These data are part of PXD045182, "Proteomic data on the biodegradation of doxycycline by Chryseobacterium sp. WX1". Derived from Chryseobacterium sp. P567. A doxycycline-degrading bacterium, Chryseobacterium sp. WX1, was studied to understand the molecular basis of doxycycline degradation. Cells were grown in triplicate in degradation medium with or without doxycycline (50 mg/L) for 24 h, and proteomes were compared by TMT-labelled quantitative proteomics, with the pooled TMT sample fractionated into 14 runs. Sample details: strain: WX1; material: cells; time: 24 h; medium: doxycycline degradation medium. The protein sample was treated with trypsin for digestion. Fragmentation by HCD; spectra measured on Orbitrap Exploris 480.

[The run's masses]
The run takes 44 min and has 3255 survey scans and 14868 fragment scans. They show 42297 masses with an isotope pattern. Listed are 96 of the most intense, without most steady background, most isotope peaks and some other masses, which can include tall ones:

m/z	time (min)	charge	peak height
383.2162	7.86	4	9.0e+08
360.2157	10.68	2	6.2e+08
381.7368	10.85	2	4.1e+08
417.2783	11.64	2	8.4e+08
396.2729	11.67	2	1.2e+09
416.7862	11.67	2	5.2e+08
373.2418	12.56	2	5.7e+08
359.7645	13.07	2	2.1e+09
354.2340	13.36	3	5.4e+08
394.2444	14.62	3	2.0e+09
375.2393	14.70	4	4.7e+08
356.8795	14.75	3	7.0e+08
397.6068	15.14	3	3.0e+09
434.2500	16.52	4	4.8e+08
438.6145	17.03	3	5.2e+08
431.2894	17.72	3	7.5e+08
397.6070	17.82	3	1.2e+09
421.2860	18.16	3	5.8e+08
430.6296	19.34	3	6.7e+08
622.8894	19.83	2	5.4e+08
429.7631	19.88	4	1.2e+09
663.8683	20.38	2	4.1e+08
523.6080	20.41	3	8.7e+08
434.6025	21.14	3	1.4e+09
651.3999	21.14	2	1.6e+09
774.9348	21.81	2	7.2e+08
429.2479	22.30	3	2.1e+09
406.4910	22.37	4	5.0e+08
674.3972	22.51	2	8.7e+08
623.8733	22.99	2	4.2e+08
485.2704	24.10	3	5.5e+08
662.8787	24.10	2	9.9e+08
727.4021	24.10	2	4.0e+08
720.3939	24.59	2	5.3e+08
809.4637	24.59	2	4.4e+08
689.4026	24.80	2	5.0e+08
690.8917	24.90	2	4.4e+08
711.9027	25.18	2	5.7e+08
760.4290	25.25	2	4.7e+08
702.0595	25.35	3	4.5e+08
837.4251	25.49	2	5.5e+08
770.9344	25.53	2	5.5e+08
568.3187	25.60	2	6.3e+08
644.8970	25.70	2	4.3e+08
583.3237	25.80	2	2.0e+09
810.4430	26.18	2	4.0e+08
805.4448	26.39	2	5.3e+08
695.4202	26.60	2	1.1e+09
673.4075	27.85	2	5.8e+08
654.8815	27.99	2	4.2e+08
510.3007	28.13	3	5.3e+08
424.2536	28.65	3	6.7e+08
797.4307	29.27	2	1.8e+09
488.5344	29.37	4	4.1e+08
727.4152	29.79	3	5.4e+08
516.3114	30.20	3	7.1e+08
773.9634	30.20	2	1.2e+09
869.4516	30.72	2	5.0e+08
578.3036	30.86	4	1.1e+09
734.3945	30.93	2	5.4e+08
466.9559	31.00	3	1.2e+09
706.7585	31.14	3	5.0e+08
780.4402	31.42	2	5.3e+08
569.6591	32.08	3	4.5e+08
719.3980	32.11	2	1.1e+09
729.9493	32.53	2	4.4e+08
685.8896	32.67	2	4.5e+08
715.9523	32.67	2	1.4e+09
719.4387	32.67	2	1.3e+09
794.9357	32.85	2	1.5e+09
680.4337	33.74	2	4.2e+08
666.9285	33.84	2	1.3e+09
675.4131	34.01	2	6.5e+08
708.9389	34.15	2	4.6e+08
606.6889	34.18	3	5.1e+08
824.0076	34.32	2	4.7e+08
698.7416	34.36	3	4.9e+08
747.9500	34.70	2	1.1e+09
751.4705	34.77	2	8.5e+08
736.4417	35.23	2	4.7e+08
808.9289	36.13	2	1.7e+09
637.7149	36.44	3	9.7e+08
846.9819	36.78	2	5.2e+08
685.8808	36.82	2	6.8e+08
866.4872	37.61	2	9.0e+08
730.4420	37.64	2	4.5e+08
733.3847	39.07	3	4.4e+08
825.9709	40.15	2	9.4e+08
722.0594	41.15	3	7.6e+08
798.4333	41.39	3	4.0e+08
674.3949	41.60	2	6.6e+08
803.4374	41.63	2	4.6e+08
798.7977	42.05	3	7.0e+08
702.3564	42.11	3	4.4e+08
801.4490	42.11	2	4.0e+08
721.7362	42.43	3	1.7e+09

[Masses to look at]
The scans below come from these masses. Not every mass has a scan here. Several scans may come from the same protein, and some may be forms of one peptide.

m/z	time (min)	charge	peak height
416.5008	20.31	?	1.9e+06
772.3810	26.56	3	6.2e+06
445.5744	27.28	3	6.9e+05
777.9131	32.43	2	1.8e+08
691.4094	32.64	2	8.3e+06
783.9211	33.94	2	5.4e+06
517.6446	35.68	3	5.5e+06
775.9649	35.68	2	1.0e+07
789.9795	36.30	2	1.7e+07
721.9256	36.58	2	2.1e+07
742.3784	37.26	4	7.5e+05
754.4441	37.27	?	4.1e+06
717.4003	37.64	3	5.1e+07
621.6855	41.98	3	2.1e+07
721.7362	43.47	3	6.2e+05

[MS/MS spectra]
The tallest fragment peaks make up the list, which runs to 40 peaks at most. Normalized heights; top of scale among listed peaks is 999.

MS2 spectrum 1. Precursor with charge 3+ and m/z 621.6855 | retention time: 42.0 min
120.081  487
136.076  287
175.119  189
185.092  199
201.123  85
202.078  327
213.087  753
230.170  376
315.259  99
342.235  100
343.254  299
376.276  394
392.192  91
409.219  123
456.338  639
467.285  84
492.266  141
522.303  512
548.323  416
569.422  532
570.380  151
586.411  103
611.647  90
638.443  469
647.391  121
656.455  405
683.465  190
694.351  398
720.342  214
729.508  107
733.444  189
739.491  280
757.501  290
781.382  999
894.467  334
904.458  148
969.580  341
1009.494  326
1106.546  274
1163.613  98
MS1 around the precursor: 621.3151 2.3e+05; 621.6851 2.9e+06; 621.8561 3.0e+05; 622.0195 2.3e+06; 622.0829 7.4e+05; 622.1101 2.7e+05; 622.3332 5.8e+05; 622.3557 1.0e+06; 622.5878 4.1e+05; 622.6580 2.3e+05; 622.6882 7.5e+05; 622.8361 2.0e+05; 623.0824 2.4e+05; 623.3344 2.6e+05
Top hit: (+229.16)-ILISTPDISGDIFSR
ID confidence: favoured
Could also be: (+229.16)-ILISTPDISGDLFSR (outside chance)
Protein: YqgE/AlgH family protein (EU348_05470, A0A411DJX5, Chryseobacterium indologenes)
Annotated peaks for the leading candidate: 120.081 -> F immonium | 175.119 -> y1 | 185.092 -> internal PD-CO | 201.123 -> internal IS | 213.087 -> internal PD | 230.170 -> tag ion | 315.259 -> a1 | 343.254 -> b1 | 392.192 -> y3-NH3 | 409.219 -> y3 | 456.338 -> b2 | 522.303 -> y4 | 569.422 -> b3 | 638.443 -> b4-H2O | 656.455 -> b4 | 694.351 -> y6 | 729.508 -> a5 | 739.491 -> b5-H2O | 757.501 -> b5 | 781.382 -> y7 | 894.467 -> y8 | 969.580 -> b7 | 1009.494 -> y9 | 1106.546 -> y10

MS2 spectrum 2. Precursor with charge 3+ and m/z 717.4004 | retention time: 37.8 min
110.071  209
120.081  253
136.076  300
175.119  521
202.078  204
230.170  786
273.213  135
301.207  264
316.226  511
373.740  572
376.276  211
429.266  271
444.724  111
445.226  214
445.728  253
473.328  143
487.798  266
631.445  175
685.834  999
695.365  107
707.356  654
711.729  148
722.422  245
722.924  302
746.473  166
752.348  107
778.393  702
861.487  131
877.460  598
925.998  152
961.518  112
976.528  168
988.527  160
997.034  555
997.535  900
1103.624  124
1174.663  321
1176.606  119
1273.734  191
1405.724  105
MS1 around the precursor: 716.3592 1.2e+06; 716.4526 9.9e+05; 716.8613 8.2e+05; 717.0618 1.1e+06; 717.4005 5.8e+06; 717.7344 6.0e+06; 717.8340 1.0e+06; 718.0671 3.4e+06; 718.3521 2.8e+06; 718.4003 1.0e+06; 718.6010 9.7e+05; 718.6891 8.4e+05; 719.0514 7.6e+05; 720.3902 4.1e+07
Top hit: (+229.16)-AQYDAVVAELDDVK(+229.16)R
ID confidence: secure
Protein: Biotin/lipoyl-binding protein (EU348_02920, A0A411DIS1, Chryseobacterium indologenes)
Annotated peaks: 136.076 -> Y immonium | 175.119 -> y1 | 230.170 -> tag ion | 273.213 -> a1 | 301.207 -> b1 | 316.226 -> y3^2+ | 373.740 -> y4^2+ | 429.266 -> b2 | 487.798 -> y6^2+ | 631.445 -> y3 | 707.356 -> b4 | 711.729 -> precursor-NH3^3+ | 722.422 -> y11^2+ | 722.924 -> y11^2+ M+1 | 746.473 -> y4 | 778.393 -> b5 | 877.460 -> b6 | 976.528 -> b7 | 1103.624 -> y7 | 1174.663 -> y8 | 1176.606 -> b9 | 1273.734 -> y9

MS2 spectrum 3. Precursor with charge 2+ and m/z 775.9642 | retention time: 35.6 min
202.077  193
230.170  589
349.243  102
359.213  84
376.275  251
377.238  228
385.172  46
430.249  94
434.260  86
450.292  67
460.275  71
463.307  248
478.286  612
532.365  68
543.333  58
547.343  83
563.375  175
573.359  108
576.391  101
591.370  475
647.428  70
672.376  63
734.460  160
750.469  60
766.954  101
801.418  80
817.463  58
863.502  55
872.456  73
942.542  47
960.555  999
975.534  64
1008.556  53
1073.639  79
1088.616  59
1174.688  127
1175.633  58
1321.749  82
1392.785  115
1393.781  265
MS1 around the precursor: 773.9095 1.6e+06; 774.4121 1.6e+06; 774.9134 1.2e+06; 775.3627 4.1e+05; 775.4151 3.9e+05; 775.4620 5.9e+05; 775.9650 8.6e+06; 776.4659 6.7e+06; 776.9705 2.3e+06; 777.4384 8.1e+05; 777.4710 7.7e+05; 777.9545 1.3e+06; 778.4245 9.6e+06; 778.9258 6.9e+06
Top hit: (+229.16)-FTIPESAISK(+229.16)
ID confidence: secure
Protein: Biotin/lipoyl-binding protein (EU348_02920, A0A411DIS1, Chryseobacterium indologenes)
Annotated peaks: 230.170 -> tag ion | 349.243 -> a1 | 376.275 -> y1 | 377.238 -> b1 | 385.172 -> internal PESA | 450.292 -> a2 | 460.275 -> b2-H2O | 463.307 -> y2 | 478.286 -> b2 | 563.375 -> a3 | 573.359 -> b3-H2O | 576.391 -> y3 | 591.370 -> b3 | 647.428 -> y4 | 734.460 -> y5 | 766.954 -> precursor-H2O^2+ | 817.463 -> b5 | 863.502 -> y6 | 942.542 -> y7-H2O | 960.555 -> y7 | 975.534 -> b7 | 1073.639 -> y8 | 1088.616 -> b8 | 1174.688 -> y9

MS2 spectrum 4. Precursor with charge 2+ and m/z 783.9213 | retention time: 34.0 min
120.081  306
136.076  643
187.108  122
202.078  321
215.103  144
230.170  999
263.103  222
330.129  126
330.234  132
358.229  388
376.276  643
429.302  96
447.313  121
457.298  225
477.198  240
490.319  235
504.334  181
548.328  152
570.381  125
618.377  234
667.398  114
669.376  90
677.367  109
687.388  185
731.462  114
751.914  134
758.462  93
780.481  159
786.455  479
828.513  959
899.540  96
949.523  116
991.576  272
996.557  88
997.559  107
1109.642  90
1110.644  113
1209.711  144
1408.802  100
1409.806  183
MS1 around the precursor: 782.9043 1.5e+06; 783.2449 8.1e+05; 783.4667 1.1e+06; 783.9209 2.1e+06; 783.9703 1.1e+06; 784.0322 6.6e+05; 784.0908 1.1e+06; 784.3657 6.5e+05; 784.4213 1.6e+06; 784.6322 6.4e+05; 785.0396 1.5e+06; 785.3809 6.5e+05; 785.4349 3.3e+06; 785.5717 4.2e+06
Top hit: FDVDVYPLQNK(+229.16)
ID confidence: secure
Protein: MvdD family ATP-grasp ribosomal peptide maturase (EU348_03705, A0A411DIW1, Chryseobacterium indologenes)
Annotated peaks: 120.081 -> F immonium | 136.076 -> Y immonium | 187.108 -> internal DV-CO | 215.103 -> internal DV | 230.170 -> tag ion | 263.103 -> b2 | 330.129 -> internal DVD | 376.276 -> y1 | 477.198 -> b4 | 490.319 -> y2 | 618.377 -> y3 | 731.462 -> y4 | 828.513 -> y5 | 991.576 -> y6

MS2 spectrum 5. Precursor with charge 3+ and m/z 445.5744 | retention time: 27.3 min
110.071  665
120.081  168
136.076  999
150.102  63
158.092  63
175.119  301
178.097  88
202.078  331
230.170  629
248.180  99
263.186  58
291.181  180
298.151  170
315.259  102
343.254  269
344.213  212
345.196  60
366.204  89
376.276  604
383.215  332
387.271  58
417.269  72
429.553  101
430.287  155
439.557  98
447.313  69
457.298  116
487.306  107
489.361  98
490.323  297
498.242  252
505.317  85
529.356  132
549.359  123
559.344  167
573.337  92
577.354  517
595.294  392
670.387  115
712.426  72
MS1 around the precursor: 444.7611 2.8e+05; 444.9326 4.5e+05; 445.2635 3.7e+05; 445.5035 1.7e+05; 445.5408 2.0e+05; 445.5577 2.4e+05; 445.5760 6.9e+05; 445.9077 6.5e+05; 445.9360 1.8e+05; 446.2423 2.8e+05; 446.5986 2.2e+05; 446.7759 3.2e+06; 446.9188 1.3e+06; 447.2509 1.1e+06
Top hit: (+229.16)-LFSYPDAHR
ID confidence: secure
Protein: Catalase (EU348_13065, A0A411DP06, Chryseobacterium indologenes)
Annotated peaks: 110.071 -> H immonium | 120.081 -> F immonium | 136.076 -> Y immonium | 158.092 -> y1-NH3 | 175.119 -> y1 | 230.170 -> tag ion | 298.151 -> y5^2+ | 315.259 -> a1 | 343.254 -> b1 | 383.215 -> y3 | 490.323 -> b2 | 498.242 -> y4 | 549.359 -> a3 | 559.344 -> b3-H2O | 577.354 -> b3 | 595.294 -> y5

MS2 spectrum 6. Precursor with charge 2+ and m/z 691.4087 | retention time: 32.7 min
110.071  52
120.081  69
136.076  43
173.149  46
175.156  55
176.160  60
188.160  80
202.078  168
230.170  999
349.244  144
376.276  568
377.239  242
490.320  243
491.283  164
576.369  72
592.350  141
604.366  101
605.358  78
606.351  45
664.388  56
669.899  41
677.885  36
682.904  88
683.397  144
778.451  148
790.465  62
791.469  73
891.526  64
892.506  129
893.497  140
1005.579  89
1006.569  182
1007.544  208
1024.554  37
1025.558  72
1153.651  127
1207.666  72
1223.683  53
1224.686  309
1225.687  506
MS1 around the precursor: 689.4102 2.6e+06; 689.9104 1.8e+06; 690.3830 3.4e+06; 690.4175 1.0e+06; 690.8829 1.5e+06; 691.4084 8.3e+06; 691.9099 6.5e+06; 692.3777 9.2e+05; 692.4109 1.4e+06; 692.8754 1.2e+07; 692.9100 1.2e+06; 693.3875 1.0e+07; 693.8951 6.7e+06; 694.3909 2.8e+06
Top hit: (+229.16)-FNLSVTDK(+229.16)
ID confidence: probable
Protein: MarR family transcriptional regulator (EU348_20490, A0A411DSW5, Chryseobacterium indologenes)
Annotated peaks: 120.081 -> F immonium | 230.170 -> tag ion | 349.244 -> a1 | 376.276 -> y1 | 377.239 -> b1 | 491.283 -> b2 | 576.369 -> a3 | 592.350 -> y3 | 604.366 -> b3 | 778.451 -> y5 | 790.465 -> b5 | 1005.579 -> y7

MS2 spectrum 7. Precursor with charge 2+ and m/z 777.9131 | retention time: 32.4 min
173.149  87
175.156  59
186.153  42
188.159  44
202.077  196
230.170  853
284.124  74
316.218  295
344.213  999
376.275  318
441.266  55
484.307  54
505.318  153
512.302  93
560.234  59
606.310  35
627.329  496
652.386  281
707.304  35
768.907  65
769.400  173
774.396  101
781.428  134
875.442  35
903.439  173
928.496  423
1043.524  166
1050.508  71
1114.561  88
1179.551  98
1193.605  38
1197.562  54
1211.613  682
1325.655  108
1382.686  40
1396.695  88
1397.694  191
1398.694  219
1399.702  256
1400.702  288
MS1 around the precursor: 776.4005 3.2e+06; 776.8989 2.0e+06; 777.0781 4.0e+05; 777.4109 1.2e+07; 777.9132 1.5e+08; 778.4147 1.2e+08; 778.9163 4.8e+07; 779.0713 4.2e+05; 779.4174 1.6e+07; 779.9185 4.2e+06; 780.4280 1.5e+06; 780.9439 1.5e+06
Top hit: (+229.16)-NPADFEFEK(+229.16)
ID confidence: secure
Protein: Phosphopantetheine adenylyltransferase (coaD, A0A1Z3W805, Chryseobacterium indologenes)
Annotated peaks: 230.170 -> tag ion | 284.124 -> internal PAD | 316.218 -> a1 | 344.213 -> b1 | 376.275 -> y1 | 441.266 -> b2 | 484.307 -> a3 | 505.318 -> y2 | 512.302 -> b3 | 560.234 -> internal PADFE | 606.310 -> y8^2+ | 627.329 -> b4 | 652.386 -> y3 | 707.304 -> internal PADFEF | 768.907 -> precursor-H2O^2+ | 769.400 -> precursor-NH3^2+ | 774.396 -> b5 | 781.428 -> y4 | 875.442 -> a6 | 903.439 -> b6 | 928.496 -> y5 | 1043.524 -> y6 | 1050.508 -> b7 | 1114.561 -> y7 | 1179.551 -> b8 | 1193.605 -> y8-H2O | 1211.613 -> y8

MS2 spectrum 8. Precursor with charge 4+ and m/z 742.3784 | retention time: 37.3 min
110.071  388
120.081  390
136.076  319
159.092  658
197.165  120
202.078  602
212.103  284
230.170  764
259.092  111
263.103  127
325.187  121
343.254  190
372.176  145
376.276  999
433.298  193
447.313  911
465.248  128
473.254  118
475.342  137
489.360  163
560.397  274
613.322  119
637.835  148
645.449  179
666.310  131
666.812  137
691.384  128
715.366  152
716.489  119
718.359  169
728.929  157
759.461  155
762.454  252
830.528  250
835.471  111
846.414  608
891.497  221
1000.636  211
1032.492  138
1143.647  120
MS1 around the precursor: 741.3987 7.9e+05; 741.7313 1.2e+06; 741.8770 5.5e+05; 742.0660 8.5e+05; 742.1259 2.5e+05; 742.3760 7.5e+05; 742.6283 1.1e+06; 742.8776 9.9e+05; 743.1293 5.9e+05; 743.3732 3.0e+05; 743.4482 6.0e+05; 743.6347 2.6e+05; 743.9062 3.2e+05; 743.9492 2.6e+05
Top hit: (+229.16)-QDGSTQWQNGYPNLGTVESDIAK(+229.16)
ID confidence: probable
Protein: GNAT family N-acetyltransferase (EG352_02395, A0AAD0YSP2, Chryseobacterium indologenes)
Annotated peaks: 136.076 -> Y immonium | 159.092 -> W immonium | 212.103 -> internal PN | 230.170 -> tag ion | 325.187 -> internal PNL | 376.276 -> y1 | 447.313 -> y2 | 473.254 -> b2 | 560.397 -> y3 | 718.359 -> b5 | 762.454 -> y5 | 846.414 -> b6 | 891.497 -> y6 | 1032.492 -> b7

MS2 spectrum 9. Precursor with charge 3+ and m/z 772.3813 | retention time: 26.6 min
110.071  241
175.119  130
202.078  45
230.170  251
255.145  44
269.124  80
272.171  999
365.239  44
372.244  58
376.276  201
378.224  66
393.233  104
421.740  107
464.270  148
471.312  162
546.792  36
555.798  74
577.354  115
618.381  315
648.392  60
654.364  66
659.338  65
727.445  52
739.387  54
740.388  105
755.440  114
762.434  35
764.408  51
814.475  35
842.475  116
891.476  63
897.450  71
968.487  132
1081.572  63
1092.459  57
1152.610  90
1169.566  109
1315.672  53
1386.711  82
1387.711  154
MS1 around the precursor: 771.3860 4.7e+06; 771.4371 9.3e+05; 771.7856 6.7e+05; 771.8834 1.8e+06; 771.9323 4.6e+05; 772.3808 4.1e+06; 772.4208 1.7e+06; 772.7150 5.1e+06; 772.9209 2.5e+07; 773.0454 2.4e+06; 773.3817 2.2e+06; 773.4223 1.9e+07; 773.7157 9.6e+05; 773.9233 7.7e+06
Top hit: (+229.16)-AAVFHSPGNITC(+57.02)DTVEDPR
ID confidence: secure
Protein: Glutathione-dependent formaldehyde dehydrogenase (EU348_10755, A0A411DMQ7, Chryseobacterium indologenes)
Annotated peaks: 110.071 -> H immonium | 175.119 -> y1 | 230.170 -> tag ion | 255.145 -> y2-NH3 | 269.124 -> internal PGN | 272.171 -> y2 | 372.244 -> b2 | 378.224 -> b5^2+ | 421.740 -> b6^2+ | 471.312 -> b3 | 546.792 -> b9-H2O^2+ | 555.798 -> b9^2+ | 618.381 -> b4 | 727.445 -> a5 | 755.440 -> b5 | 814.475 -> a6 | 842.475 -> b6 | 1092.459 -> y9

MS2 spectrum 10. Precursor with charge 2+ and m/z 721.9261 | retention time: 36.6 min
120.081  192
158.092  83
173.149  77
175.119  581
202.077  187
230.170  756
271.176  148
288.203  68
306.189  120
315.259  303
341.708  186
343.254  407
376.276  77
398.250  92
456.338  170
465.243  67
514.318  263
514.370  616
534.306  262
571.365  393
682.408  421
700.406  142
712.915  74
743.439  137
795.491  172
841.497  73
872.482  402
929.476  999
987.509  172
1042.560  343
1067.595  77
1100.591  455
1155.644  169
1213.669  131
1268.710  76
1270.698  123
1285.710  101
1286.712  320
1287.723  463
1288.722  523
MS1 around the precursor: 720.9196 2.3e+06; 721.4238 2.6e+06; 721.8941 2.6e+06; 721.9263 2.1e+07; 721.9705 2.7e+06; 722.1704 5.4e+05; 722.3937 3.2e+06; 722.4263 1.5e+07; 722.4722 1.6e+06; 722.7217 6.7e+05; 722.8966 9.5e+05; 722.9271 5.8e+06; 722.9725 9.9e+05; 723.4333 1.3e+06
Top hit: (+229.16)-ILDENDIILR
ID confidence: secure
Protein: Glutathione-dependent formaldehyde dehydrogenase (EU348_10755, A0A411DMQ7, Chryseobacterium indologenes)
Annotated peaks: 158.092 -> y1-NH3 | 175.119 -> y1 | 230.170 -> tag ion | 271.176 -> y2-NH3 | 288.203 -> y2 | 315.259 -> a1 | 343.254 -> b1 | 456.338 -> b2 | 514.370 -> y4 | 571.365 -> b3 | 700.406 -> b4 | 712.915 -> precursor-H2O^2+ | 743.439 -> y6 | 872.482 -> y7 | 929.476 -> b6 | 987.509 -> y8 | 1042.560 -> b7 | 1100.591 -> y9 | 1155.644 -> b8

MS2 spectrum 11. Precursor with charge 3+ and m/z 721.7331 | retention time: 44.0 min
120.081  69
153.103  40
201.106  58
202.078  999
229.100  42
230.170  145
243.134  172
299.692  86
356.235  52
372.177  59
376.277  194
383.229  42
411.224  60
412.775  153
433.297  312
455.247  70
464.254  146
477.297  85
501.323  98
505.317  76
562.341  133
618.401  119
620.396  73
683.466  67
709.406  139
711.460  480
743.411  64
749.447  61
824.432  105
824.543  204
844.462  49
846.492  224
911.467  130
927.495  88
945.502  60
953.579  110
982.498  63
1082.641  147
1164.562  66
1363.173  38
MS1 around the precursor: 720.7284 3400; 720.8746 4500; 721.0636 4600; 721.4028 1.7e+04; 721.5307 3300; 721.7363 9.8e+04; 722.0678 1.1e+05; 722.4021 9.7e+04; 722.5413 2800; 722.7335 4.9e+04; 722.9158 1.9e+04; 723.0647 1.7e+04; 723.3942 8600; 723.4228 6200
Top hit: (+229.16)-TLGPIIEEVASDFEGK(+229.16)
ID confidence: secure
Protein: Thioredoxin (trxA, A0A1Z3VXB4, Chryseobacterium indologenes)
Annotated peaks: 120.081 -> F immonium | 230.170 -> tag ion | 243.134 -> internal IE | 372.177 -> internal IEE | 376.277 -> y1 | 433.297 -> y2 | 501.323 -> b3 | 562.341 -> y3 | 683.466 -> a5 | 709.406 -> y4 | 711.460 -> b5 | 824.432 -> y5 | 824.543 -> b6 | 911.467 -> y6 | 953.579 -> b7 | 982.498 -> y7 | 1082.641 -> b8

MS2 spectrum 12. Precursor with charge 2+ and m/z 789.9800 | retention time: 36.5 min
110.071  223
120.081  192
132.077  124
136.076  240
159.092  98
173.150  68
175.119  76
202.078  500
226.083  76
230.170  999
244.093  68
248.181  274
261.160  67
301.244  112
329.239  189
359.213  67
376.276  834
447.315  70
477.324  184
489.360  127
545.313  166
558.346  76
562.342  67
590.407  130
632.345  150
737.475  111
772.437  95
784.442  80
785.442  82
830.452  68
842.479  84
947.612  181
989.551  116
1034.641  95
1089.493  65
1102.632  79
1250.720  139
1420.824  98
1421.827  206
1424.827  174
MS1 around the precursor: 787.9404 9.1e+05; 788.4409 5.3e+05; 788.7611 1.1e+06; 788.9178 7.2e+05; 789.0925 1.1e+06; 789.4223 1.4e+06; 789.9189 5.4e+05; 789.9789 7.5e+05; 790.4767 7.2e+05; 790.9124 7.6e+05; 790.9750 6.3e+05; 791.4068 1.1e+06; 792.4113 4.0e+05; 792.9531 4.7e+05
Top hit: (+229.16)-VSESPIFLTK(+229.16)
ID confidence: secure
Protein: Circularly permuted type 2 ATP-grasp protein (EG352_04545, A0AAD1DTT4, Chryseobacterium indologenes)
Annotated peaks: 120.081 -> F immonium | 230.170 -> tag ion | 261.160 -> internal IF | 301.244 -> a1 | 329.239 -> b1 | 376.276 -> y1 | 477.324 -> y2 | 545.313 -> b3 | 590.407 -> y3 | 632.345 -> b4 | 737.475 -> y4 | 842.479 -> b6 | 947.612 -> y6 | 989.551 -> b7 | 1034.641 -> y7 | 1102.632 -> b8 | 1250.720 -> y9

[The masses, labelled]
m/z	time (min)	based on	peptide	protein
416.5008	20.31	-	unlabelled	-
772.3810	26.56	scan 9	(+229.16)-AAVFHSPGNITC(+57.02)DTVEDPR	Glutathione-dependent formaldehyde dehydrogenase (A0A411DMQ7)
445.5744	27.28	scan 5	(+229.16)-LFSYPDAHR	Catalase (A0A411DP06)
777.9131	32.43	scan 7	(+229.16)-NPADFEFEK(+229.16)	coaD
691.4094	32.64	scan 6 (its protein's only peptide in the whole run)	(+229.16)-FNLSVTDK(+229.16)	MarR family transcriptional regulator (A0A411DSW5) (rests on one peptide)
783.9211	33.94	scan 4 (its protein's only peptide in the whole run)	FDVDVYPLQNK(+229.16)	MvdD family ATP-grasp ribosomal peptide maturase (A0A411DIW1) (rests on one peptide)
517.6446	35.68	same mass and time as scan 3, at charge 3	(+229.16)-FTIPESAISK(+229.16)	Biotin/lipoyl-binding protein (A0A411DIS1)
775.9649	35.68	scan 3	(+229.16)-FTIPESAISK(+229.16)	Biotin/lipoyl-binding protein (A0A411DIS1)
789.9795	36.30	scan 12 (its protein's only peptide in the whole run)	(+229.16)-VSESPIFLTK(+229.16)	Circularly permuted type 2 ATP-grasp protein (A0AAD1DTT4) (rests on one peptide)
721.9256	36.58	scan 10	(+229.16)-ILDENDIILR	Glutathione-dependent formaldehyde dehydrogenase (A0A411DMQ7)
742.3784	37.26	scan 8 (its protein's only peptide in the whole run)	(+229.16)-QDGSTQWQNGYPNLGTVESDIAK(+229.16)	GNAT family N-acetyltransferase (A0AAD0YSP2) (rests on one peptide)
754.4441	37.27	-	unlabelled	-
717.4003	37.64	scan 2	(+229.16)-AQYDAVVAELDDVK(+229.16)R	Biotin/lipoyl-binding protein (A0A411DIS1)
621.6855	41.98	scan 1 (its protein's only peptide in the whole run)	(+229.16)-ILISTPDISGDIFSR (I or L uncertain)	YqgE/AlgH family protein (A0A411DJX5) (rests on one peptide)
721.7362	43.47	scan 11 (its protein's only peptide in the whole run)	(+229.16)-TLGPIIEEVASDFEGK(+229.16)	trxA (rests on one peptide)

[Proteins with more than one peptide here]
- Scans 2 and 3: 2 peptides of Biotin/lipoyl-binding protein (EU348_02920, A0A411DIS1, Chryseobacterium indologenes). These scans cover residues 152-166 and 237-246 of its 318 residues.
- Scans 9 and 10: 2 peptides of Glutathione-dependent formaldehyde dehydrogenase (EU348_10755, A0A411DMQ7, Chryseobacterium indologenes). These scans cover residues 3-31 of its 392 residues.